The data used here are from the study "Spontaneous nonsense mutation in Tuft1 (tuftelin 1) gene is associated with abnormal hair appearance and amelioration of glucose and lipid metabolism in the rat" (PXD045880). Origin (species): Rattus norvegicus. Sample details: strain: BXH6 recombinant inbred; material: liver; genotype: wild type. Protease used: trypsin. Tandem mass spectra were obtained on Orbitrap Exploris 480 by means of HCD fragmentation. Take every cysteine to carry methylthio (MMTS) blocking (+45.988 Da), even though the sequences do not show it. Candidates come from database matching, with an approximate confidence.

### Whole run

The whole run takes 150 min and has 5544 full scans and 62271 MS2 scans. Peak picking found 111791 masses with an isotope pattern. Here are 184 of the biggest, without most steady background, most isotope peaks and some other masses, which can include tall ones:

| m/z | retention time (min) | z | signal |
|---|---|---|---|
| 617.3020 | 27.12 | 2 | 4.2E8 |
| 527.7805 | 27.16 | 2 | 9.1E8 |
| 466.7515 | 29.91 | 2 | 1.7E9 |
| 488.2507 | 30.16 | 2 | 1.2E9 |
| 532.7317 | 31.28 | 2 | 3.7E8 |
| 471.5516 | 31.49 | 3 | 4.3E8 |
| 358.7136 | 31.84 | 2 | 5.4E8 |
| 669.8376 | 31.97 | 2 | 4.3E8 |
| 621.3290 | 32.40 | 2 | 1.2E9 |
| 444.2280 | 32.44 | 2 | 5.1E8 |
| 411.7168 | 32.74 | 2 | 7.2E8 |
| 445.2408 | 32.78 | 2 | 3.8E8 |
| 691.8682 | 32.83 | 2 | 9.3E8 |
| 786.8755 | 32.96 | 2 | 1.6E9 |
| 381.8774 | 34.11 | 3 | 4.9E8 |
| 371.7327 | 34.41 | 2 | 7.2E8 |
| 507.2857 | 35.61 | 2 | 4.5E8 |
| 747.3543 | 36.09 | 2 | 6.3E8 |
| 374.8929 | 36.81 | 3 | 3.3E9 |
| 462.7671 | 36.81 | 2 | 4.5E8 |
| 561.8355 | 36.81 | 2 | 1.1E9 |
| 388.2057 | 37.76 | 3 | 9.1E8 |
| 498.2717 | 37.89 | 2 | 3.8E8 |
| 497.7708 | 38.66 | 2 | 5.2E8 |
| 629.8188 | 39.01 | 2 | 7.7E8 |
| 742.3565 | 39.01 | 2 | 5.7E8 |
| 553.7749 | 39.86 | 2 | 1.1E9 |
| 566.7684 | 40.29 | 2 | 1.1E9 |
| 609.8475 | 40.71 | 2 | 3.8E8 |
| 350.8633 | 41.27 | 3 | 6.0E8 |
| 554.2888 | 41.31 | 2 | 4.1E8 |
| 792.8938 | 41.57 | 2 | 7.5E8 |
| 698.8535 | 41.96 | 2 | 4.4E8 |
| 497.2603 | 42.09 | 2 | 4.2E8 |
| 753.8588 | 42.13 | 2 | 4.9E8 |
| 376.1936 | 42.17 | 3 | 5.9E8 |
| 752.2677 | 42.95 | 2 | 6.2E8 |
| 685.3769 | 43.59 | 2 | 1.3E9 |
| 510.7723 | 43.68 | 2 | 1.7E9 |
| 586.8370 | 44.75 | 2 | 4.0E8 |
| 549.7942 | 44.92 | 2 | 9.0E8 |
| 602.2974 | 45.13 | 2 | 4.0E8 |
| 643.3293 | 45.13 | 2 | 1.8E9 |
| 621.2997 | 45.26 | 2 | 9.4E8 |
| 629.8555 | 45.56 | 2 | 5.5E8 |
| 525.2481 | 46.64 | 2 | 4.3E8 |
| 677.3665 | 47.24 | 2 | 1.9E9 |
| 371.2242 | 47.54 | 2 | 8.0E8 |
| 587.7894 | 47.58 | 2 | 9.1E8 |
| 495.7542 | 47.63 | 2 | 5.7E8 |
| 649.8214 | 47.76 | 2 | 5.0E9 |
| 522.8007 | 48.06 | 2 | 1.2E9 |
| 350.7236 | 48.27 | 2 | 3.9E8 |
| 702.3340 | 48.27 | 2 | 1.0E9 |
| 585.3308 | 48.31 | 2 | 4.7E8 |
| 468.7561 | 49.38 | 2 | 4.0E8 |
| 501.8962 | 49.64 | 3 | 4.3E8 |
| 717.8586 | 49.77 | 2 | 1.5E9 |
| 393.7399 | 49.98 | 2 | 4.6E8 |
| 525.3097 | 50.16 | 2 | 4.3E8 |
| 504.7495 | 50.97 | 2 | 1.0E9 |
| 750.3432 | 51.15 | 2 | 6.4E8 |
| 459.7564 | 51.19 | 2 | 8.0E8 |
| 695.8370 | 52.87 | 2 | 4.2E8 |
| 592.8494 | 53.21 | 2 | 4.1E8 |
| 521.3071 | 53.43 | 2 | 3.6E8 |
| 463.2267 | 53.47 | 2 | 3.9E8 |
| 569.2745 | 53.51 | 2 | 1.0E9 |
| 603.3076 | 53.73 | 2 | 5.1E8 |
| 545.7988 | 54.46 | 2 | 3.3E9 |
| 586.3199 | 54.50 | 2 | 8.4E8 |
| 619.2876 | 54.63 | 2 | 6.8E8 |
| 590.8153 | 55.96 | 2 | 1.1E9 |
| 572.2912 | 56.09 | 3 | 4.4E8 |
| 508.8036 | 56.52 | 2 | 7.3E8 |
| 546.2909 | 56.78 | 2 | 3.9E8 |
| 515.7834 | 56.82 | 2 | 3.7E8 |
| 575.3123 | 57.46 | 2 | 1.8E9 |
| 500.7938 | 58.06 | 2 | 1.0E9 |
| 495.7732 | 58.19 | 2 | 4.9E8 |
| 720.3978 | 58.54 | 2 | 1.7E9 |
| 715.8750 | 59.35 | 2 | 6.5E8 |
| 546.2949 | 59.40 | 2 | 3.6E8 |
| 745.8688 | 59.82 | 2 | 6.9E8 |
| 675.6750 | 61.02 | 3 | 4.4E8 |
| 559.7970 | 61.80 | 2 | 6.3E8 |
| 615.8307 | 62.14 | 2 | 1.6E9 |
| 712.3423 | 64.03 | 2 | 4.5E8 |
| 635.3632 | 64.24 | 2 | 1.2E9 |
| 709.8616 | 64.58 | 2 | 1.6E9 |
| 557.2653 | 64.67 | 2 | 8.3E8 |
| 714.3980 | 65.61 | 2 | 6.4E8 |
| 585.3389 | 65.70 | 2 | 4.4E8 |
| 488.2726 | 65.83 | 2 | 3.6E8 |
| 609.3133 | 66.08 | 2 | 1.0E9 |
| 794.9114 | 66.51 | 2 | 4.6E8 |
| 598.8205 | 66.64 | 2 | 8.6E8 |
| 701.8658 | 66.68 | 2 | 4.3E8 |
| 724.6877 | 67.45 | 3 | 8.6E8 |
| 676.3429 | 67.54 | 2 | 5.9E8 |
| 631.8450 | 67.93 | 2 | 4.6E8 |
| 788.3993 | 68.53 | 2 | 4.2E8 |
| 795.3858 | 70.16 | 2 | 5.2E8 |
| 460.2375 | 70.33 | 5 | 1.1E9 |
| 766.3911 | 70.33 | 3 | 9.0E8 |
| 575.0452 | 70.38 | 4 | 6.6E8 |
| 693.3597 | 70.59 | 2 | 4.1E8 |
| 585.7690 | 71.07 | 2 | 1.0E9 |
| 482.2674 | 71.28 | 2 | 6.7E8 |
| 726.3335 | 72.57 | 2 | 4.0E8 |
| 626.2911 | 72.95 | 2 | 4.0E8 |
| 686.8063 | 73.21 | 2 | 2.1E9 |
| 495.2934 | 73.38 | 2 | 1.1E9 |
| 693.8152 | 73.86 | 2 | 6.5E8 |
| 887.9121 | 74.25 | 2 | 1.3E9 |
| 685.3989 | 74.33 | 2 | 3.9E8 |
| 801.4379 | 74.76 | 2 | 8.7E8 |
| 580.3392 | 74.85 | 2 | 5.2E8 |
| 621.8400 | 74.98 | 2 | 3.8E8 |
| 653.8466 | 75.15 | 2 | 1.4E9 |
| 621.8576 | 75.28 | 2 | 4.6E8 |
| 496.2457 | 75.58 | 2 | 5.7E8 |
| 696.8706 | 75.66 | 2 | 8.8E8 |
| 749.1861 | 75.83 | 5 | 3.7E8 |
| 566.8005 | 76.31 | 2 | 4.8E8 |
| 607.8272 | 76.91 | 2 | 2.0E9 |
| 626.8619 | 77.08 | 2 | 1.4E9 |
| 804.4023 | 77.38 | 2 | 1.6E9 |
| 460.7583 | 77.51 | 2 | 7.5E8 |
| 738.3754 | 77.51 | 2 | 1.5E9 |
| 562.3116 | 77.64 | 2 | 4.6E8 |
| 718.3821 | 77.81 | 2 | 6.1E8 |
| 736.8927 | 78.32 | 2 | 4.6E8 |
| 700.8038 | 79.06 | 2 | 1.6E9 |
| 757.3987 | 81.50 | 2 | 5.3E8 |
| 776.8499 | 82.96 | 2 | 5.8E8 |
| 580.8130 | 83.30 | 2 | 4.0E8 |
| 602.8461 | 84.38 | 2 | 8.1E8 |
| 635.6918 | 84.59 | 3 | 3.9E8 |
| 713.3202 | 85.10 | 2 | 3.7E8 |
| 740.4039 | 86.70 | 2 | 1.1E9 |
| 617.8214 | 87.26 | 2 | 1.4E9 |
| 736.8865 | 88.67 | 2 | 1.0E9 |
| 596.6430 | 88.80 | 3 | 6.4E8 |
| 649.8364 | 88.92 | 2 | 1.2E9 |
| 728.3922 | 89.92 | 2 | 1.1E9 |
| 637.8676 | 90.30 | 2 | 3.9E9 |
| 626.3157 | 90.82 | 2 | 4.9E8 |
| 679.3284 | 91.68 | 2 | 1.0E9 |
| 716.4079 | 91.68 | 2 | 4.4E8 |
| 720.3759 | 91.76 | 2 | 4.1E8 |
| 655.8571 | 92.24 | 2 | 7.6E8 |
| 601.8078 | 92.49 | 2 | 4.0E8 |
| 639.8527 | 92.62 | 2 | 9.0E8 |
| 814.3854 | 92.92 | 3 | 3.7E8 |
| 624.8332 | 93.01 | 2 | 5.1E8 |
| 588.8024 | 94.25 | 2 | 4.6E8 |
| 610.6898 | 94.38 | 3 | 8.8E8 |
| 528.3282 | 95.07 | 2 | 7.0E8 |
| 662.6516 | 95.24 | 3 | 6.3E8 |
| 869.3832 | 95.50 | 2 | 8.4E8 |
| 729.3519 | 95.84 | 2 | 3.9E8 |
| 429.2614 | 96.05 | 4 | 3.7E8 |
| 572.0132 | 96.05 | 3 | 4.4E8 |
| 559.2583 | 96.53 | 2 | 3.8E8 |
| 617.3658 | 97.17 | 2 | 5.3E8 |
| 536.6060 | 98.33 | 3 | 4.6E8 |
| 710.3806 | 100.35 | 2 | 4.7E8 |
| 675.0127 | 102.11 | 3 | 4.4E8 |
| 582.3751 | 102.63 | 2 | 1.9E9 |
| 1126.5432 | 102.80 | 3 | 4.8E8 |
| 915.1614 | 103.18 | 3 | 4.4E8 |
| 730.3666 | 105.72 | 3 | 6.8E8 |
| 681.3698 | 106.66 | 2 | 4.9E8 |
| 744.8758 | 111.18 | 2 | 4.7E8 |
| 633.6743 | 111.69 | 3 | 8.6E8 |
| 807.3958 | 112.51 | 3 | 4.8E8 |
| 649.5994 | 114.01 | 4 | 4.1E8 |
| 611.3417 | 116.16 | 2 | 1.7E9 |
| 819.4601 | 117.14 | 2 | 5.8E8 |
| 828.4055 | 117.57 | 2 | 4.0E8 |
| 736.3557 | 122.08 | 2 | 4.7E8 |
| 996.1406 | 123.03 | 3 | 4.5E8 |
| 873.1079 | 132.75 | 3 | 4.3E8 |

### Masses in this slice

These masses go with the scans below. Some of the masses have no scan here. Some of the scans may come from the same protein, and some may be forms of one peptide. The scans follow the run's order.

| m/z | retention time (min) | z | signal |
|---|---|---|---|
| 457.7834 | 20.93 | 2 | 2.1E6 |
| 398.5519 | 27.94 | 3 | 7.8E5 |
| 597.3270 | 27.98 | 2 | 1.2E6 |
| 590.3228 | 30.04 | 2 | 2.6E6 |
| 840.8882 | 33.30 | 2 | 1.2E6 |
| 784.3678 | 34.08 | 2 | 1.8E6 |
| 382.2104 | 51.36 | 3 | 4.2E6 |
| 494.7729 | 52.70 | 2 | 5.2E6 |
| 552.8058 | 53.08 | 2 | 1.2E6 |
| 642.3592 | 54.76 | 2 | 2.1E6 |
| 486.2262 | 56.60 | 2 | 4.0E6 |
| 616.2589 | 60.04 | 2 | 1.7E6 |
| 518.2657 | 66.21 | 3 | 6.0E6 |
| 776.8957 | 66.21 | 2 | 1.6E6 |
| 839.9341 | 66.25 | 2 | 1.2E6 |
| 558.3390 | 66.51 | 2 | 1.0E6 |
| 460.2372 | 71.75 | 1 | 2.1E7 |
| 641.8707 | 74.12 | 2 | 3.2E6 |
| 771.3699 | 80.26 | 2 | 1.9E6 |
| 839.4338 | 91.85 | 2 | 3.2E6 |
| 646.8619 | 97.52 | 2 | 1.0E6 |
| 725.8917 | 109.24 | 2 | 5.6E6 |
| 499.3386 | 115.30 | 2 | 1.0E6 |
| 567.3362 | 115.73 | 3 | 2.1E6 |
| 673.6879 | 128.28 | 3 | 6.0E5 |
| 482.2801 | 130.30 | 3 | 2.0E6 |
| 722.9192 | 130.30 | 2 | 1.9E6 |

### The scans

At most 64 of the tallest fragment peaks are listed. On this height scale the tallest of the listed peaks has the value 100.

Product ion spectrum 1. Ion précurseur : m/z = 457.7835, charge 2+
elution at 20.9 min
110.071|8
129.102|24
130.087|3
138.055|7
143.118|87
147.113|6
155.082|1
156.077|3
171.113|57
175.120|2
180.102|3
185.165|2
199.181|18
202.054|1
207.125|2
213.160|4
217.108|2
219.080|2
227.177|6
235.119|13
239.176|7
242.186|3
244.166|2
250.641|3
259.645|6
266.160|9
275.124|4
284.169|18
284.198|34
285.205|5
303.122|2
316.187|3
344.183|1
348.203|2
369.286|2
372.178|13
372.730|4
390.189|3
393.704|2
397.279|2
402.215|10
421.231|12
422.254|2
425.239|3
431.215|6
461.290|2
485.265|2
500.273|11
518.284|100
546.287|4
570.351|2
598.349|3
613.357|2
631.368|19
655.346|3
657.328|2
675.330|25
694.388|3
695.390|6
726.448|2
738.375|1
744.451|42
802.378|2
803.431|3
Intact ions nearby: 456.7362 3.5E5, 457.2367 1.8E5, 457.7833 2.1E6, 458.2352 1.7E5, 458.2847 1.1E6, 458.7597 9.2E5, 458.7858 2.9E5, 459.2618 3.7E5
Peak assignments:
147.113: y1 +K
284.169: y2 +H
421.231: y3 +H
518.284: y4 +P
259.645: y4^2
631.368: y5 +I
316.187: y5^2
744.451: y6 +L
372.730: y6^2
171.113: b2 +AV
284.198: b3 +L
397.279: b4 +I
129.102: y1-18
130.087: y1-17
266.160: y2-18
500.273: y4-18
143.118: a2
369.286: a4
185.165: VL-28 internal
199.181: LI-28 internal
207.125: PH-28 internal
213.160: VL internal
227.177: LI internal
235.119: PH internal
275.124: HH internal
348.203: IPH internal
372.178: PHH internal
461.290: LIPH internal
485.265: IPHH internal
110.071: Imm-H
First choice: AVLIPHHK (confidence 0.99)

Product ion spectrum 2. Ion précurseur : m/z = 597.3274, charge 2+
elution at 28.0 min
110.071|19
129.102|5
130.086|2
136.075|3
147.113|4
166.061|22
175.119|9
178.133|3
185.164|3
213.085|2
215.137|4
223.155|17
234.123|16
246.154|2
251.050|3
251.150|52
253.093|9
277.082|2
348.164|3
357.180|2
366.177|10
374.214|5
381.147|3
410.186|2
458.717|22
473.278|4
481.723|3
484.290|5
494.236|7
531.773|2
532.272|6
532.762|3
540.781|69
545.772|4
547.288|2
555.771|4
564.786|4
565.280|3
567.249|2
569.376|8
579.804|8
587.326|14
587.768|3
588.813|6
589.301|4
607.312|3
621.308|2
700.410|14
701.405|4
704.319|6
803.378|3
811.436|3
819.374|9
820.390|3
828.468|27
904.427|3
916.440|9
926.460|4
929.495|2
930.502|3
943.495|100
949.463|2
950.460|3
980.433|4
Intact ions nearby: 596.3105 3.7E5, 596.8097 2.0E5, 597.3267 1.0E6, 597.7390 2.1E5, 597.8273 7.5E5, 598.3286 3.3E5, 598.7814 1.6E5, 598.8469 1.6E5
Peak assignments:
175.119: y1 +R
246.154: y2 +A
374.214: y3 +Q
473.278: y4 +V
587.326: y5 +N
700.410: y6 +L
828.468: y7 +Q
943.495: y8 +D
540.781: y9^2 +H
251.150: b2 +LH
366.177: b3 +D
494.236: b4 +Q
811.436: y7-17
926.460: y8-17
531.773: y9-18^2
532.272: y9-17^2
348.164: b3-18
223.155: a2
588.813: prec-17^2
253.093: HD internal
110.071: Imm-H
First choice: LHDQLNVQAR (confidence 0.99)

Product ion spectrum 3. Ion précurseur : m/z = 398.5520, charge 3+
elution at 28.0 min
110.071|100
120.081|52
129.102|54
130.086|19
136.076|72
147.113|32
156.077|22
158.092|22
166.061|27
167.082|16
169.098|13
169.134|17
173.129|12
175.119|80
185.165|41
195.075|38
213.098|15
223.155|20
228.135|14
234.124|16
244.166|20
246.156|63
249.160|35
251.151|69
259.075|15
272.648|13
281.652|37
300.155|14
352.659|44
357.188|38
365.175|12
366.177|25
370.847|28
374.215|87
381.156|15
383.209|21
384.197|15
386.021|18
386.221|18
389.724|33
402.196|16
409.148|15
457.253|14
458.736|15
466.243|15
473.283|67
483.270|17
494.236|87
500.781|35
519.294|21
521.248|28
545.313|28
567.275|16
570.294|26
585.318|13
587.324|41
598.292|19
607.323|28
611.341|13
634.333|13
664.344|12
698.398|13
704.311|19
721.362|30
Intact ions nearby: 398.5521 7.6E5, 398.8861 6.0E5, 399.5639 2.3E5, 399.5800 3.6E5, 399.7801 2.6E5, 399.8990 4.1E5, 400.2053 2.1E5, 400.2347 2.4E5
Same neutral mass as scan 2, at another charge and at about the same time. The peaks in common include that scan's b2, b3, b4, y1, y2, y3, y4 and y5.
Peak assignments:
175.119: y1 +R
246.156: y2 +A
374.215: y3 +Q
473.283: y4 +V
587.324: y5 +N
251.151: b2 +LH
366.177: b3 +D
494.236: b4 +Q
607.323: b5 +L
721.362: b6 +N
158.092: y1-17
357.188: y3-17
570.294: y5-17
223.155: a2
466.243: a4
228.135: LN internal
110.071: Imm-H
First choice: LHDQLNVQAR (confidence 0.99)

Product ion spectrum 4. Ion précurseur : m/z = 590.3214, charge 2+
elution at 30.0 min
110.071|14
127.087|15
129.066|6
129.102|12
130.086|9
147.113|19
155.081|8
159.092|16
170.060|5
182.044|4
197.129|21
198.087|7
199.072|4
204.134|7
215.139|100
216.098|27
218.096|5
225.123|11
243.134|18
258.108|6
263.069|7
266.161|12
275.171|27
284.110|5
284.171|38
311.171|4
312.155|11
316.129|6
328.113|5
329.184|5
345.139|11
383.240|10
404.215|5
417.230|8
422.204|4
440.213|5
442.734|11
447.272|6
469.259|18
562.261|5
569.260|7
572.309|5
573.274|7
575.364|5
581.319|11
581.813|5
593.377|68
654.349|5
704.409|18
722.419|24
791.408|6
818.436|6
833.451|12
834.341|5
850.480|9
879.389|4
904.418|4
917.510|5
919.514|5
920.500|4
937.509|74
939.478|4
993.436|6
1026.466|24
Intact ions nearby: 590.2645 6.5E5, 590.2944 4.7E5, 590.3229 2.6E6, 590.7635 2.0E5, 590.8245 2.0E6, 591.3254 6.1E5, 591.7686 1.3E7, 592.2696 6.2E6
Peak assignments:
147.113: y1 +K
284.171: y2 +H
383.240: y3 +V
593.377: y5 +PL
722.419: y6 +E
850.480: y7 +Q
937.509: y8 +S
469.259: y8^2
243.134: b2 +EI
129.102: y1-18
130.086: y1-17
266.161: y2-18
704.409: y6-18
833.451: y7-17
417.230: y7-17^2
225.123: b2-18
312.155: b3-18
440.213: b4-18
569.260: b5-18
215.139: a2
581.319: prec-18^2
581.813: prec-17^2
198.087: SQ-18 internal
216.098: SQ internal
258.108: QE internal
311.171: ISQ-18 internal
329.184: ISQ internal
345.139: SQE internal
447.272: PLVH internal
110.071: Imm-H
First choice: EISQEPLVHK (confidence 0.99)

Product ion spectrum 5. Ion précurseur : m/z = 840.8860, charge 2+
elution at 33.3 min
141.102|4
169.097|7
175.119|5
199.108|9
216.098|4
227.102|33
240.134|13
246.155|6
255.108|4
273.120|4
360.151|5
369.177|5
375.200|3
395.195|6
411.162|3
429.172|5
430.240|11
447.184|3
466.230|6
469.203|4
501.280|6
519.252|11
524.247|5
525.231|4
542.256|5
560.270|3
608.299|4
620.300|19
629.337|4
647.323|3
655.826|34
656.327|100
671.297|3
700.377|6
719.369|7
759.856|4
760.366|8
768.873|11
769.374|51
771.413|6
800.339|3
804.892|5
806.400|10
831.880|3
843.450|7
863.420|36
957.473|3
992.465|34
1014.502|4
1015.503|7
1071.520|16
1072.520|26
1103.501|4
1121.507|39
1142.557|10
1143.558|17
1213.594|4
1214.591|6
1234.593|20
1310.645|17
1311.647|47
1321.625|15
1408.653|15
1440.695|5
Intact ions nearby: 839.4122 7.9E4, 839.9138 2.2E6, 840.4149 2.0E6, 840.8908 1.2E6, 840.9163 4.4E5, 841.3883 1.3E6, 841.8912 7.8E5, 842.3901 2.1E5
Peak assignments:
175.119: y1 +R
246.155: y2 +A
375.200: y3 +E
519.252: y5 +GS
620.300: y6 +T
719.369: y7 +V
806.400: y8 +S
863.420: y9 +G
992.465: y10 +E
1121.507: y11 +E
1234.593: y12 +L
1321.625: y13 +S
1408.653: y14 +S
273.120: b3 +GSQ
360.151: b4 +S
447.184: b5 +S
560.270: b6 +L
395.195: y8-17^2
1103.501: y11-18
759.856: y15-18^2
255.108: b3-18
429.172: b5-18
542.256: b6-18
671.297: b7-18
800.339: b8-18
831.880: prec-18^2
First choice: GSQSSLEEGSVTGSEAR (confidence 0.99)

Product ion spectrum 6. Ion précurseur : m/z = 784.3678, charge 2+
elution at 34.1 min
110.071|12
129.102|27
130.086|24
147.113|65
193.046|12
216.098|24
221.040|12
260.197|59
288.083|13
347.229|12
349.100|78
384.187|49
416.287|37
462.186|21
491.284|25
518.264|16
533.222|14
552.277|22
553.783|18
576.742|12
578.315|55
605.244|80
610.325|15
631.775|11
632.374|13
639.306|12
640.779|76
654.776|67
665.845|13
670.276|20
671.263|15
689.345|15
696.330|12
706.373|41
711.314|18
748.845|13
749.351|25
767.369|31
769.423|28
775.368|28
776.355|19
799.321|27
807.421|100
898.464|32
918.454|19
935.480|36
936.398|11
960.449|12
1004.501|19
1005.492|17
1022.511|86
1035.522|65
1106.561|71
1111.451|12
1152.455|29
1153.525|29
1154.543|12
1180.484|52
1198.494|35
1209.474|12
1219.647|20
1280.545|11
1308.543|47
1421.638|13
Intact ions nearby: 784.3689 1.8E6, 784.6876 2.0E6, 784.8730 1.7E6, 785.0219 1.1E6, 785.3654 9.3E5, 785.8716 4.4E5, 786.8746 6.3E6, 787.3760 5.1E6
Peak assignments:
147.113: y1 +K
260.197: y2 +I
416.287: y4 +GV
769.423: y7 +HTD
898.464: y8 +E
1035.522: y9 +H
518.264: y9^2
1106.561: y10 +A
553.783: y10^2
1219.647: y11 +I
610.325: y11^2
748.845: y13^2 +CQ
221.040: b2 +AC
349.100: b3 +Q
462.186: b4 +I
533.222: b5 +A
670.276: b6 +H
799.321: b7 +E
1152.455: b10 +HTD
1209.474: b11 +G
605.244: b11^2
1308.543: b12 +V
654.776: b12^2
1421.638: b13 +I
711.314: b13^2
129.102: y1-18
130.086: y1-17
665.845: y12-17^2
193.046: a2
1280.545: a12
775.368: prec-18^2
110.071: Imm-H
First choice: ACQIAHEHTDGVIK (confidence 0.90)

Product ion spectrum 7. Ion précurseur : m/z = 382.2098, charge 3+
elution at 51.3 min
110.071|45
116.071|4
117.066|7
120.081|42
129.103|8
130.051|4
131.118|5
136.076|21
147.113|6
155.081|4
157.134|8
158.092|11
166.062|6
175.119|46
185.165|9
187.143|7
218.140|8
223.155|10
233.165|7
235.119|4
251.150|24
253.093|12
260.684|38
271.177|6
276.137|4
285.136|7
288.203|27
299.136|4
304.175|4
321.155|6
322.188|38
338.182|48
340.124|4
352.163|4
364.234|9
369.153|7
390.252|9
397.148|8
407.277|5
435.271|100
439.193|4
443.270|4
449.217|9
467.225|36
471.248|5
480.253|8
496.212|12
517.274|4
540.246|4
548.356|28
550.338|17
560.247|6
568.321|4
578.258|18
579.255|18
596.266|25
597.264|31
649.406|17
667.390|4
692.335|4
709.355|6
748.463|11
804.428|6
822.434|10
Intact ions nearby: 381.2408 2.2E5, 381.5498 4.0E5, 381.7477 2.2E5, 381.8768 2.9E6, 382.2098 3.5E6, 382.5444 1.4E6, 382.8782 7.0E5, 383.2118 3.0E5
Peak assignments:
175.119: y1 +R
288.203: y2 +L
435.271: y3 +F
218.140: y3^2
548.356: y4 +I
649.406: y5 +T
748.463: y6 +V
443.270: y7^2 +H
397.148: b4
496.212: b5 +V
597.264: b6 +T
299.136: b6^2
158.092: y1-17
271.177: y2-17
579.255: b6-18
692.335: b7-18
117.066: a2
369.153: a4
253.093: DH internal
338.182: HVT internal
340.124: SDH internal
352.163: DHV internal
439.193: SDHV internal
110.071: Imm-H
120.081: Imm-F
First choice: GSDHVTIFLR (confidence 0.99)

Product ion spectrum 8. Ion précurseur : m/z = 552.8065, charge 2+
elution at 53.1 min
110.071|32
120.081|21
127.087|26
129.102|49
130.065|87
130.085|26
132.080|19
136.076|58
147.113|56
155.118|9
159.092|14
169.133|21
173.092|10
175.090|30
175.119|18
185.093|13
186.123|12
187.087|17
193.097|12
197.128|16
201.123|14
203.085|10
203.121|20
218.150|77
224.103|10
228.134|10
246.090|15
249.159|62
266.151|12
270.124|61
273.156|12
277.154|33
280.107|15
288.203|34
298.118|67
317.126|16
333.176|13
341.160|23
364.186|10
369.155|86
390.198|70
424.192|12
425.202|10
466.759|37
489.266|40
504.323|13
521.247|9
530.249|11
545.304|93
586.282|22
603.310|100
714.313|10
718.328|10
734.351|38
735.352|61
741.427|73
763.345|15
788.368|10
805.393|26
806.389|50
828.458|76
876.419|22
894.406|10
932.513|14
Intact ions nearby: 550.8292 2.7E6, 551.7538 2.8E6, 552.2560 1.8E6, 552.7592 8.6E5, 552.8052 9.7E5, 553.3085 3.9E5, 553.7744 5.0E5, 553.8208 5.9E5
Peak assignments:
175.119: y1 +R
545.304: y5
273.156: y5^2
741.427: y7 +PV
828.458: y8 +S
277.154: b2 +LY
364.186: b3 +S
249.159: a2
136.076: Imm-Y
First choice: LYSPVPSVSR (confidence 0.90)

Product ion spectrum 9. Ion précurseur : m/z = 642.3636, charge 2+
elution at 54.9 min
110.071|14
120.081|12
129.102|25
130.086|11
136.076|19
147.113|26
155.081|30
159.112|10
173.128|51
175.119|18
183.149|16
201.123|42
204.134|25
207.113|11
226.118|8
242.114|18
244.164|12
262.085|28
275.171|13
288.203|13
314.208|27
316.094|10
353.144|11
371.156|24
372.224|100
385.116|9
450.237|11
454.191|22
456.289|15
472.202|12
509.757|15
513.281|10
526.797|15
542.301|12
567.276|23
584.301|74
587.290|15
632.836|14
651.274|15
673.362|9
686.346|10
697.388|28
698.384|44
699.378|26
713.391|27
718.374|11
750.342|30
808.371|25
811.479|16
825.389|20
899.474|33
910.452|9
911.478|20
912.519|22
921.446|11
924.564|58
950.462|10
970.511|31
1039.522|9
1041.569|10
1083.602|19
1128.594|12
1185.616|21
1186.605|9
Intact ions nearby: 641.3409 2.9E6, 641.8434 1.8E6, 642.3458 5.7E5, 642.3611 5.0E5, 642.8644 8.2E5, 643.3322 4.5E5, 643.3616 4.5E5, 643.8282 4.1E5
Peak assignments:
147.113: y1 +K
275.171: y2 +Q
513.281: y4 +TH
713.391: y6 +TV
899.474: y7 +W
450.237: y7^2
970.511: y8 +A
1083.602: y9 +L
542.301: y9^2
201.123: b2 +SI
314.208: b3 +L
129.102: y1-18
130.086: y1-17
173.128: a2
110.071: Imm-H
First choice: SILAWTVTHQK (confidence 0.99)

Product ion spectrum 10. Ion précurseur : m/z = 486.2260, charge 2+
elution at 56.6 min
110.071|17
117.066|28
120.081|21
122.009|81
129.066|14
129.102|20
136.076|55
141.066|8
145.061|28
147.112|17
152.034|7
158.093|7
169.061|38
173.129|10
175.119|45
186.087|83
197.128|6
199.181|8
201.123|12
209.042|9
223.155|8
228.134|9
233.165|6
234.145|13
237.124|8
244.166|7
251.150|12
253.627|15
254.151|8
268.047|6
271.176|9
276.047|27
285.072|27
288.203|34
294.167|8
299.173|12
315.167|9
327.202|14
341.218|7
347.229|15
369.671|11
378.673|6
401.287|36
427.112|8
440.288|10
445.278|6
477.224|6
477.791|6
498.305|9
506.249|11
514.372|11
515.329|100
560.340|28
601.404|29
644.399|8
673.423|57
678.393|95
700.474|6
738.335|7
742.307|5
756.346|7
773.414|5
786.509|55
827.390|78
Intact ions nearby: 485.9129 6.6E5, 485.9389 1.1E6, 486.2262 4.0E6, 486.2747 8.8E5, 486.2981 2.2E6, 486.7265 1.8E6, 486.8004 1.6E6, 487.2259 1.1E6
Peak assignments:
175.119: y1 +R
288.203: y2 +I
401.287: y3 +I
515.329: y4 +N
678.393: y5 +Y
827.390: y6 +C
145.061: b2 +GS
158.093: y1-17
271.176: y2-17
498.305: y4-17
276.047: b3-18
117.066: a2
477.224: prec-18^2
228.134: NI internal
341.218: NII internal
427.112: CYN internal
136.076: Imm-Y
First choice: GSCYNIIR (confidence 0.99)
Apparently also in the isolation window: GQIINVLSK (2+), giving y1 147.112, b2 186.087, y2 234.145, b3 299.173, y3 347.229, y5 560.340, y6 673.423, y7 786.509

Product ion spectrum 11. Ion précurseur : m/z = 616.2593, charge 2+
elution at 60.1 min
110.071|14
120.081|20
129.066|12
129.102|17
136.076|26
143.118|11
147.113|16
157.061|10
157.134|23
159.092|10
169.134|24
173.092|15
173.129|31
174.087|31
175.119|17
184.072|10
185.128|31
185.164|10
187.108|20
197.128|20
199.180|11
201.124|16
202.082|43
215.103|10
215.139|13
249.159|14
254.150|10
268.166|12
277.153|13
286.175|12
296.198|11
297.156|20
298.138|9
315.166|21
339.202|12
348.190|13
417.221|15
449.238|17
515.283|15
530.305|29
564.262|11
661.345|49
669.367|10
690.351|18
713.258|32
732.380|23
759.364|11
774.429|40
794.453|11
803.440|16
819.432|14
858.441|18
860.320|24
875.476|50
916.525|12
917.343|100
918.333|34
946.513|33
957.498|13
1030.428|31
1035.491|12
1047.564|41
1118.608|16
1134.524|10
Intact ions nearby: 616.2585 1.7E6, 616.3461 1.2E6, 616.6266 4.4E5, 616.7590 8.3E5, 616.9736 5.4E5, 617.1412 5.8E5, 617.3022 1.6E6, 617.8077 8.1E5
Peak assignments:
147.113: y1 +K
348.190: y3 +NS
449.238: y4 +T
564.262: y5 +D
713.258: y6 +C
860.320: y7 +F
917.343: y8 +G
1030.428: y9 +L
202.082: b2 +NS
315.166: b3 +L
129.102: y1-18
184.072: b2-18
297.156: b3-18
298.138: b3-17
174.087: a2
120.081: Imm-F
First choice: NSLGFCDTNSK (confidence 0.99)
Apparently also in the isolation window: IATATLMLQNR (2+), giving y1 175.119, b2 185.128, b3 286.175, y3 417.221, y4 530.305, y5 661.345, y6 774.429, y7 875.476, y8 946.513, y9 1047.564

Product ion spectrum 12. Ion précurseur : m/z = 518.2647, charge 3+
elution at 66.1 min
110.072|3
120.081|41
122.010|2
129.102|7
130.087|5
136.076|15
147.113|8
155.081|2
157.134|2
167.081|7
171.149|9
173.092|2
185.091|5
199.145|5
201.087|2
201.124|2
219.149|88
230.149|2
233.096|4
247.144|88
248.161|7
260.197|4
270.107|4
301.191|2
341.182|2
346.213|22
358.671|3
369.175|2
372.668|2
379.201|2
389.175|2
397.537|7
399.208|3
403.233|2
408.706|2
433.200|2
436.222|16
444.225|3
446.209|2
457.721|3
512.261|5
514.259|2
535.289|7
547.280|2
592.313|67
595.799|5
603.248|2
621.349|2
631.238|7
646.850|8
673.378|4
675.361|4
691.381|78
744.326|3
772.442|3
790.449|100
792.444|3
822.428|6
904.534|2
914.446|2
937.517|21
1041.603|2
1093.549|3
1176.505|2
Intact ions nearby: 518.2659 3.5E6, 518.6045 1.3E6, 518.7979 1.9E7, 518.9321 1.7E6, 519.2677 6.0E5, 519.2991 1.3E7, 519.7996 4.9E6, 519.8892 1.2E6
Peak assignments:
147.113: y1 +K
260.197: y2 +L
621.349: y5 +LCV
904.534: y8 +IVA
1041.603: y9 +H
646.850: y12^2 +GGH
129.102: y1-18
130.087: y1-17
675.361: y6-17
631.238: b6-18
744.326: b7-18
372.668: b7-18^2
914.446: b9-18
457.721: b9-18^2
514.259: b10-18^2
1176.505: b11-18
233.096: a2
512.261: prec-18^3
110.072: Imm-H
First choice: EMGGHHIVALCVLK (confidence 0.90)
Apparently also in the isolation window: VFVVGVGMTK (2+), giving b2 247.144, y2 248.161, b3 346.213, y3 379.201, y4 436.222, y5 535.289, y6 592.313, y7 691.381, y8 790.449, y9 937.517

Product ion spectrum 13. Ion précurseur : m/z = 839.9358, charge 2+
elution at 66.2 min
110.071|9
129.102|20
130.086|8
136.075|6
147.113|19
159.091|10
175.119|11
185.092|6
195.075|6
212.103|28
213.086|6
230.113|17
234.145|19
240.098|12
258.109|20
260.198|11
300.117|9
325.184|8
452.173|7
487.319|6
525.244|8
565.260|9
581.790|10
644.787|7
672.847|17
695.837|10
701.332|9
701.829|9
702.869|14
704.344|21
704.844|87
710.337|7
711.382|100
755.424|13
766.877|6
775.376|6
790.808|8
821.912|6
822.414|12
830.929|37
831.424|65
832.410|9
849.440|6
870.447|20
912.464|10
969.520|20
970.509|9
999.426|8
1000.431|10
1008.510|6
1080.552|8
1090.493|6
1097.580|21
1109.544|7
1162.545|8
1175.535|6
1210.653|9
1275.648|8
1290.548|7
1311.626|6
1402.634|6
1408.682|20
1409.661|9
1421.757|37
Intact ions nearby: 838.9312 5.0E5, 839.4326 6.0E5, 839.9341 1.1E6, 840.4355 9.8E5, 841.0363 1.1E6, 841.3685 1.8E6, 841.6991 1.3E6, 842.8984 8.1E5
Peak assignments:
147.113: y1 +K
260.198: y2 +L
487.319: y4 +NL
755.424: y6 +HM
870.447: y7 +D
969.520: y8 +V
1097.580: y9 +Q
1210.653: y10 +L
1421.757: y12 +PN
711.382: y12^2
258.109: b2 +QE
710.337: b6
766.877: b13^2
129.102: y1-18
130.086: y1-17
1080.552: y9-17
702.869: y12-17^2
240.098: b2-18
452.173: b4-17
565.260: b5-17
644.787: b11-18^2
1402.634: b12-17
701.332: b12-18^2
701.829: b12-17^2
230.113: a2
830.929: prec-18^2
831.424: prec-17^2
212.103: PN internal
110.071: Imm-H
First choice: QEPNLQVDHMNLLK (confidence 0.99)

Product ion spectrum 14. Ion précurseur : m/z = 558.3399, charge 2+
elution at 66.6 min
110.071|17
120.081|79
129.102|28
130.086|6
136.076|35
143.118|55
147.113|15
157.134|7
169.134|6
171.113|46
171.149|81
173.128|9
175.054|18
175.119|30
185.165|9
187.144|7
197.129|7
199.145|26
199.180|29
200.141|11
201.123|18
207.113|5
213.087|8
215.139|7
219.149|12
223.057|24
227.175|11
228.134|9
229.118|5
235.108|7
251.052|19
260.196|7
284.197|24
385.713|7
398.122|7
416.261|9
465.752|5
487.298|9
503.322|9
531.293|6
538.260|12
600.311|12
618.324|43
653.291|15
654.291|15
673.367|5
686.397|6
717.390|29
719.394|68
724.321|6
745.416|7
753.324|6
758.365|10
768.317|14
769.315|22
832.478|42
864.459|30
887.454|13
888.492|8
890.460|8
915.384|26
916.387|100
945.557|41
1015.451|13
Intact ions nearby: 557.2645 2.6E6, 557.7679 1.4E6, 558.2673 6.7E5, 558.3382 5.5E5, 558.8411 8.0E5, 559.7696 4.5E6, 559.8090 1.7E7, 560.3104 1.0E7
Peak assignments:
147.113: y1 +K
260.196: y2 +L
503.322: y5 +GSV
719.394: y7 +TD
832.478: y8 +I
945.557: y9 +L
171.113: b2 +AV
284.197: b3 +L
129.102: y1-18
130.086: y1-17
143.118: a2
First choice: AVLITDGSVLK (confidence 0.99)
Apparently also in the isolation window: VVFDDTFDR (2+), giving y1 175.119, b2 199.145, y4 538.260, y5 653.291, y6 768.317, y7 915.384

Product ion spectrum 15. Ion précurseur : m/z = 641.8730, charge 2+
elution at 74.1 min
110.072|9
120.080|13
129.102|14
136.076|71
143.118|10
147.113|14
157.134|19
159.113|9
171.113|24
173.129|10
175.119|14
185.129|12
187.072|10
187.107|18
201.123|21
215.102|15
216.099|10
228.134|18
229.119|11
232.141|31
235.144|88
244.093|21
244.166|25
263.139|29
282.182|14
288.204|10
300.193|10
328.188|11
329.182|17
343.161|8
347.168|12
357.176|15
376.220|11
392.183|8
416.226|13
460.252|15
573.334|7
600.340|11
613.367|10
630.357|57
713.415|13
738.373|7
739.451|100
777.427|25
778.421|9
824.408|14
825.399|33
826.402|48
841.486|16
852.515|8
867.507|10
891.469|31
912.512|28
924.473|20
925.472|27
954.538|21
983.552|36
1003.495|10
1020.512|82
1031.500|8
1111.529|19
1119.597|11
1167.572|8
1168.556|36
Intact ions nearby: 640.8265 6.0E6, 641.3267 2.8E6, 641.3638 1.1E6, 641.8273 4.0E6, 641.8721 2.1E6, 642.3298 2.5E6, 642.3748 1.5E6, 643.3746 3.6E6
Peak assignments:
147.113: y1 +K
244.166: y2 +P
600.340: y5 +LQD
713.415: y6 +L
841.486: y7 +Q
912.512: y8 +A
983.552: y9 +A
187.107: b2 +VS
300.193: b3 +I
129.102: y1-18
282.182: b3-18
1119.597: b11-17
159.113: a2
First choice: VSIAAQLLQDPK (confidence 0.90)

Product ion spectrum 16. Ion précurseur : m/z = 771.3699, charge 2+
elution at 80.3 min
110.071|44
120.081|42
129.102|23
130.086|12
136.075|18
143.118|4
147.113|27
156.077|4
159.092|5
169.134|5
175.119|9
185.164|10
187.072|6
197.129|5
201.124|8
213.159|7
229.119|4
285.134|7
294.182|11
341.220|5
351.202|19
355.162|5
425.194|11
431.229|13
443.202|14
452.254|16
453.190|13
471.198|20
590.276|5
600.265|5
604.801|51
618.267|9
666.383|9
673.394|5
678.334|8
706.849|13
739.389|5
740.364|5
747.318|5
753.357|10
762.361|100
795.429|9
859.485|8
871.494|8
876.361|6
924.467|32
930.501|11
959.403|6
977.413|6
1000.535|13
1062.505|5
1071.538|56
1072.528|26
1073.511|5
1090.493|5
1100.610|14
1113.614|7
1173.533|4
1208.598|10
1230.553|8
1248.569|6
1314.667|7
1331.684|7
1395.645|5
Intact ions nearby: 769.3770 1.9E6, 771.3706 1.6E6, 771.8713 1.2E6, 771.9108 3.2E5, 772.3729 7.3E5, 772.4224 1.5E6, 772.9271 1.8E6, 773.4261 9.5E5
Peak assignments:
147.113: y1 +K
294.182: y2 +F
351.202: y3 +G
452.254: y4 +T
666.383: y6 +TL
795.429: y7 +E
924.467: y8 +E
1071.538: y9 +F
1208.598: y10 +H
604.801: y10^2
678.334: y11^2 +F
706.849: y12^2 +G
187.072: b2 +EG
471.198: b4 +FH
618.267: b5 +F
747.318: b6 +E
876.361: b7 +E
977.413: b8 +T
1090.493: b9 +L
1248.569: b11 +TG
1395.645: b12 +F
129.102: y1-18
130.086: y1-17
453.190: b4-18
600.265: b5-18
959.403: b8-18
1173.533: b10-18
1230.553: b11-18
443.202: a4
590.276: a5
762.361: prec-18^2
285.134: FH internal
110.071: Imm-H
120.081: Imm-F
First choice: EGFHFEETLTGFK (confidence 0.99)

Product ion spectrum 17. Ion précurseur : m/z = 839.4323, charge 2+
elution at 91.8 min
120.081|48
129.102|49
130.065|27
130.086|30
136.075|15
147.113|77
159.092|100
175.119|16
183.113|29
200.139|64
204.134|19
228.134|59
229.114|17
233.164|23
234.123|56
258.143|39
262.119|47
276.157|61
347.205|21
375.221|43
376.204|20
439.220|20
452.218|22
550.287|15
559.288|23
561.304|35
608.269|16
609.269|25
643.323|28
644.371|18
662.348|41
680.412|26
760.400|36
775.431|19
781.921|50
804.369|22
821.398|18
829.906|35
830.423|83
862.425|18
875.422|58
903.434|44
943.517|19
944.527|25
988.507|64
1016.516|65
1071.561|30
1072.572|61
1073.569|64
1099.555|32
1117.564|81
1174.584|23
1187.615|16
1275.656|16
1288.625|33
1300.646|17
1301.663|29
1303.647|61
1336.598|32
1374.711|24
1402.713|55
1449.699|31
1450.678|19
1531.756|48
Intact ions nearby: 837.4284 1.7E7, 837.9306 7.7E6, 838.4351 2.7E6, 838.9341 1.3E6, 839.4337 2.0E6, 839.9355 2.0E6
Peak assignments:
147.113: y1 +K
276.157: y2 +E
375.221: y3 +V
561.304: y4 +W
662.348: y5 +T
775.431: y6 +L
781.921: y12^2
804.369: b6
903.434: b7 +V
452.218: b7^2
1016.516: b8 +L
1117.564: b9 +T
559.288: b9^2
1303.647: b10 +W
1402.713: b11 +V
1531.756: b12 +E
129.102: y1-18
130.086: y1-17
258.143: y2-18
1099.555: b9-18
550.287: b9-18^2
643.323: b10-18^2
1275.656: a10
1374.711: a11
830.423: prec-18^2
200.139: QV-28 internal
228.134: QV internal
120.081: Imm-F
159.092: Imm-W
First choice: DREFQQVLTWVEK (confidence 0.99)

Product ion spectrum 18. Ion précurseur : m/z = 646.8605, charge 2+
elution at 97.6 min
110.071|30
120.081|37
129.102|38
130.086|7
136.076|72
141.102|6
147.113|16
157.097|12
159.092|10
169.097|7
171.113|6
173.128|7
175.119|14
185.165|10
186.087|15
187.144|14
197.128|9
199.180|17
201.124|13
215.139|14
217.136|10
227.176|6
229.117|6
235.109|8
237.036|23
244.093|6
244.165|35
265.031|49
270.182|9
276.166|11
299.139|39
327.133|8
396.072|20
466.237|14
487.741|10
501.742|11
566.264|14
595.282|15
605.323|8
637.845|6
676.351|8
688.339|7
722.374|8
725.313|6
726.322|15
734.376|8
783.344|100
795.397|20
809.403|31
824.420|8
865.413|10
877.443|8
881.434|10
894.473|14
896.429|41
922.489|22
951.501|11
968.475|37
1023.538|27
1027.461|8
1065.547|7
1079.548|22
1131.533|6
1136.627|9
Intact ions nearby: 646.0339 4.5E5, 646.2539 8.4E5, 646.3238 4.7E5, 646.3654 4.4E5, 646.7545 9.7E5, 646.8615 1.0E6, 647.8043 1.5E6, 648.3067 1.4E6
Peak assignments:
147.113: y1 +K
722.374: y6
809.403: y7 +S
922.489: y8 +L
1023.538: y9 +T
1136.627: y10 +L
157.097: b2 +GV
270.182: b3 +L
130.086: y1-17
129.102: a2
120.081: Imm-F
First choice: GVLTLSFELADK (confidence 0.99)

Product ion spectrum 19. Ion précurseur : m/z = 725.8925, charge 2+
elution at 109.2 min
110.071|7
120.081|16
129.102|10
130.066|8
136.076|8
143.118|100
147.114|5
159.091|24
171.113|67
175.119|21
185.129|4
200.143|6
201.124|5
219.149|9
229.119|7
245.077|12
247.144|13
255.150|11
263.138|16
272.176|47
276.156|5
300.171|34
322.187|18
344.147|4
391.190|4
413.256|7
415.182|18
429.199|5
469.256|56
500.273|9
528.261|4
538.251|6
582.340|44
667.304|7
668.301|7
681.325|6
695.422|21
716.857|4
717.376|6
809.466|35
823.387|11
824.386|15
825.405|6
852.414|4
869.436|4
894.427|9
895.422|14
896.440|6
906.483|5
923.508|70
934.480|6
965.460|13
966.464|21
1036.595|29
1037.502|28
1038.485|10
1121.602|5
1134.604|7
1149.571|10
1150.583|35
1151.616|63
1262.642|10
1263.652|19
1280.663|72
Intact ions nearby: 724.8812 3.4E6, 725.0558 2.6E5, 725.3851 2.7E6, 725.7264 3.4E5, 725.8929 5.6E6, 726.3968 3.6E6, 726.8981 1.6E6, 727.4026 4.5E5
Peak assignments:
175.119: y1 +R
322.187: y2 +F
469.256: y3 +F
582.340: y4 +I
695.422: y5 +L
809.466: y6 +N
923.508: y7 +N
1036.595: y8 +L
1151.616: y9 +D
1280.663: y10 +E
171.113: b2 +AV
415.182: b4 +ED
528.261: b5 +L
869.436: b8 +NNL
906.483: y7-17
1262.642: y10-18
852.414: b8-17
143.118: a2
500.273: a5
717.376: prec-17^2
201.124: VE-28 internal
229.119: VE internal
245.077: ED internal
344.147: VED internal
120.081: Imm-F
First choice: AVEDLNNLIFFR (confidence 0.99)
Apparently also in the isolation window: WLLAAAGVEFDEK (2+), giving y1 147.114, y2 276.156, b2 300.171, b3 413.256, y4 538.251, y7 823.387, y9 965.460, y11 1149.571

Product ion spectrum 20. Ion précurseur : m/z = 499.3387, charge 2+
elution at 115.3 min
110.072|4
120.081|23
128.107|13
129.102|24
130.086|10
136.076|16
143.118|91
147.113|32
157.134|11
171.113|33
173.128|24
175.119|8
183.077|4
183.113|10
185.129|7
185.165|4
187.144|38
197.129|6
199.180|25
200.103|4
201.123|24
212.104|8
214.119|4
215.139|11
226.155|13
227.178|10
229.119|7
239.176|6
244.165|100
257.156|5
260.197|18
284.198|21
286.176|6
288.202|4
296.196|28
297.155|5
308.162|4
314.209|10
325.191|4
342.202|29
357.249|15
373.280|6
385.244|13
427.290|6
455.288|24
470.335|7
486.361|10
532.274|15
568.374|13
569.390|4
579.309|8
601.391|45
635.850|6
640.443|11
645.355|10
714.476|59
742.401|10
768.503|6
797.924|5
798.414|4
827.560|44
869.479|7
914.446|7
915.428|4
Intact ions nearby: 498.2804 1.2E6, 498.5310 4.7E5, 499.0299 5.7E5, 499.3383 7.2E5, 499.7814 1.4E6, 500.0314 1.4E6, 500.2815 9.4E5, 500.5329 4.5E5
Peak assignments:
147.113: y1 +K
260.197: y2 +I
373.280: y3 +L
486.361: y4 +L
601.391: y5 +D
714.476: y6 +I
827.560: y7 +L
171.113: b2 +GL
284.198: b3 +L
129.102: y1-18
130.086: y1-17
143.118: a2
342.202: LID internal
455.288: LLID internal
First choice: GLLIDLLIK (confidence 0.99)

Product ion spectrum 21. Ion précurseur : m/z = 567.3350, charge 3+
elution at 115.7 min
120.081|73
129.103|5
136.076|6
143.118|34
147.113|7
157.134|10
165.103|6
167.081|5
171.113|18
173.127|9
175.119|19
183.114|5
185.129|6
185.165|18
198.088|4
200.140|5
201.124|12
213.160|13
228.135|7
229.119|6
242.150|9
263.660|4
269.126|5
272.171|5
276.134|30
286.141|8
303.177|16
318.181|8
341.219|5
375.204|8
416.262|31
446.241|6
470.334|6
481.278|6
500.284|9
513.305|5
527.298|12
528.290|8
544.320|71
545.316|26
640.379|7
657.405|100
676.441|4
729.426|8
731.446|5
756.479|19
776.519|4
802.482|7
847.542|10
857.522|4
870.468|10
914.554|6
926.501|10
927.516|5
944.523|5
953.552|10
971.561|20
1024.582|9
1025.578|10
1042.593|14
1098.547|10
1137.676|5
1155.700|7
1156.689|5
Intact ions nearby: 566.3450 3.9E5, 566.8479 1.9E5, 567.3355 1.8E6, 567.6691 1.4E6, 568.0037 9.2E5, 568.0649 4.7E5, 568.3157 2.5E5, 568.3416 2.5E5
Peak assignments:
175.119: y1 +R
303.177: y2 +Q
416.262: y3 +L
544.320: y4 +Q
657.405: y5 +L
756.479: y6 +V
857.522: y7 +T
914.554: y8 +G
971.561: y9 +G
1042.593: y10 +A
1155.700: y11 +L
171.113: b2 +GL
318.181: b3 +F
446.241: b4 +Q
545.316: b5 +V
729.426: b7 +LA
944.523: b10 +GGT
1156.689: b12 +VL
953.552: y9-18
1024.582: y10-18
1137.676: y11-18
527.298: b5-18
528.290: b5-17
640.379: b6-18
926.501: b10-18
1025.578: b11-18
143.118: a2
157.134: LA-28 internal
173.127: TV-28 internal
183.114: TV-18 internal
185.129: LA internal
185.165: VL-28 internal
200.140: QV-28 internal
201.124: TV internal
213.160: VL internal
228.135: QV internal
242.150: LQ internal
276.134: FQ internal
341.219: QVL internal
375.204: FQV internal
120.081: Imm-F
First choice: GLFQVLAGGTVLQLQR (confidence 0.99)

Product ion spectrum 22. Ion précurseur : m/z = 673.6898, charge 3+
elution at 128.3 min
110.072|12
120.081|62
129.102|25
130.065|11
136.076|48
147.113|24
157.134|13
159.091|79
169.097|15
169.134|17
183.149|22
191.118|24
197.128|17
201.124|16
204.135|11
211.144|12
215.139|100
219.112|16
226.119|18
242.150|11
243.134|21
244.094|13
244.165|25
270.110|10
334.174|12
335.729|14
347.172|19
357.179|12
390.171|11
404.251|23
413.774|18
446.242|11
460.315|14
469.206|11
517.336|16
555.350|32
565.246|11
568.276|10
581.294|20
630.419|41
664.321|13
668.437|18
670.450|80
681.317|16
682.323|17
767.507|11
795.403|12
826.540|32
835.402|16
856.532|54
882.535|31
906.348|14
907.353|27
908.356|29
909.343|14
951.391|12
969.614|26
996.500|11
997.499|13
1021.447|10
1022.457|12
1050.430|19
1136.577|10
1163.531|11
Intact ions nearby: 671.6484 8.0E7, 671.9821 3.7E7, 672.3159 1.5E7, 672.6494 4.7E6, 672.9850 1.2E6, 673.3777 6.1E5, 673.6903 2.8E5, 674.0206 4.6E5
Peak assignments:
147.113: y1 +K
460.315: y4 +LTV
670.450: y6 +PI
335.729: y6^2
856.532: y7 +W
969.614: y8 +L
334.174: b3 +LGY
1050.430: b9
1163.531: b10 +L
129.102: y1-18
469.206: PQEN internal
568.276: PQENV internal
136.076: Imm-Y
159.091: Imm-W
First choice: LGYCPQENVLWPILTVK (confidence 0.90)

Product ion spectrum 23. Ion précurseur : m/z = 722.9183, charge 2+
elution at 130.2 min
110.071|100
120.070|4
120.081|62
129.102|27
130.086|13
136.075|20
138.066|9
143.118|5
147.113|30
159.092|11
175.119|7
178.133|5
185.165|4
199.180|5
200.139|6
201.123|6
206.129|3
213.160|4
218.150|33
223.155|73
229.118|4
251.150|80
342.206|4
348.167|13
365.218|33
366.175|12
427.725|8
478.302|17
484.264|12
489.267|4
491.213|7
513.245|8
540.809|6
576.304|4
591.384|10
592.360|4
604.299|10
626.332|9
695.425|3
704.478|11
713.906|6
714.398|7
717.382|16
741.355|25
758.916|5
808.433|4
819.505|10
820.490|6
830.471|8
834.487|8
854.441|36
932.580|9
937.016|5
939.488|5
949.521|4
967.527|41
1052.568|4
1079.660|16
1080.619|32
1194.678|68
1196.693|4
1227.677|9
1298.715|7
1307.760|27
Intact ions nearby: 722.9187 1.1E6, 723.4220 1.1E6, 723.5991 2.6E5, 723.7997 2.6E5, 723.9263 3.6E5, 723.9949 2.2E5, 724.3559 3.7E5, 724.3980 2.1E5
Peak assignments:
147.113: y1 +K
218.150: y2 +A
365.218: y3 +F
478.302: y4 +L
591.384: y5 +L
704.478: y6 +I
819.505: y7 +D
932.580: y8 +L
1079.660: y9 +F
1194.678: y10 +D
1307.760: y11 +L
251.150: b2 +HL
366.175: b3 +D
513.245: b4 +F
626.332: b5 +L
741.355: b6 +D
854.441: b7 +I
427.725: b7^2
967.527: b8 +L
484.264: b8^2
1080.619: b9 +L
540.809: b9^2
1227.677: b10 +F
1298.715: b11 +A
129.102: y1-18
130.086: y1-17
200.139: y2-18
201.123: y2-17
348.167: b3-18
949.521: b8-18
223.155: a2
713.906: prec-18^2
714.398: prec-17^2
229.118: LD internal
489.267: LDFL internal
491.213: DFLD internal
110.071: Imm-H
120.081: Imm-F
First choice: HLDFLDILLFAK (confidence 0.99)

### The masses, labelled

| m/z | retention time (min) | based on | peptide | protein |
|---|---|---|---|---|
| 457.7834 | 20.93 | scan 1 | AVLIPHHK | Sec23ip |
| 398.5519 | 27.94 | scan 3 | LHDQLNVQAR | Abca6 |
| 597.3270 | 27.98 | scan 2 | LHDQLNVQAR | Abca6 |
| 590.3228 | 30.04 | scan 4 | EISQEPLVHK | Abca6 |
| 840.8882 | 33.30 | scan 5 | GSQSSLEEGSVTGSEAR | Abcg5 |
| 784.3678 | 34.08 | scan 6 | ACQIAHEHTDGVIK | Cyp4a2 (or a close relative) |
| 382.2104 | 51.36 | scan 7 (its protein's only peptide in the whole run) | GSDHVTIFLR | Vsig4 (rests on one peptide) |
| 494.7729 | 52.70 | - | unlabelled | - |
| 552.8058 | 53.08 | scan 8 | LYSPVPSVSR | Cyp4a2 |
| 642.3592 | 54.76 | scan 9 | SILAWTVTHQK | Gla |
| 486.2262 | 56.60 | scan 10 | GSCYNIIR | Bco2 |
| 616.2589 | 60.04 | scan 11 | NSLGFCDTNSK | C1qa |
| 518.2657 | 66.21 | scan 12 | EMGGHHIVALCVLK | Hprt1 |
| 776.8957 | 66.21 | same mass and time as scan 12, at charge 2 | EMGGHHIVALCVLK | Hprt1 |
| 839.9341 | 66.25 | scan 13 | QEPNLQVDHMNLLK | Nucb1 |
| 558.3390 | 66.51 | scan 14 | AVLITDGSVLK | Chm |
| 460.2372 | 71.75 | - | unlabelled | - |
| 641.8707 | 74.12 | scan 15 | VSIAAQLLQDPK | Abcg5 |
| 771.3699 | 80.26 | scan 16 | EGFHFEETLTGFK | Pgm2 |
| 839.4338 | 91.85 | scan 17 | DREFQQVLTWVEK | Cyp4a2 (or a close relative) |
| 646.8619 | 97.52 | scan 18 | GVLTLSFELADK | Pgm2 |
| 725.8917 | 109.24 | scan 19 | AVEDLNNLIFFR | Cyp4a2 |
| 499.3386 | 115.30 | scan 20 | GLLIDLLIK | Chm |
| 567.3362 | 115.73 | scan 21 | GLFQVLAGGTVLQLQR | C1qa |
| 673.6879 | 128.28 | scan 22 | LGYCPQENVLWPILTVK | Abca6 |
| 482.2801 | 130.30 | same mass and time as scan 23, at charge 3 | HLDFLDILLFAK | Cyp4a2 (or a close relative) |
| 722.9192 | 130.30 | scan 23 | HLDFLDILLFAK | Cyp4a2 (or a close relative) |

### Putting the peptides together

- Scans 2, 3, 4 and 22: 3 peptides of ATP binding cassette subfamily A member 6 (Abca6, M0R890). These scans cover residues 1366-1382, 1412-1421 and 1526-1535 of its 1627 residues.
- Scans 5 and 15: 2 peptides of ATP-binding cassette sub-family G member 5 (Abcg5, Q99PE7). These scans cover residues 20-36 and 202-213 of its 652 residues.
- Scans 6, 8, 17, 19 and 23: 5 peptides of Cytochrome P450 4A2 (Cyp4a2, P20816). These scans cover residues 66-78, 214-225, 249-262, 282-293 and 376-385 of its 504 residues. 3 of the peptides could also come from a close relative.
- Scans 11 and 21: 2 peptides of Complement C1q subcomponent subunit A (C1qa, P31720). These scans cover residues 185-211 of its 245 residues.
- Scans 14 and 20: 2 peptides of Rab proteins geranylgeranyltransferase component A 1 (Chm, P37727). These scans cover residues 237-245 and 452-462 of its 650 residues.
- Scans 16 and 18: 2 peptides of Phosphoglucomutase 2 (Pgm2, F7FLB2). These scans cover residues 332-343 and 422-434 of its 643 residues.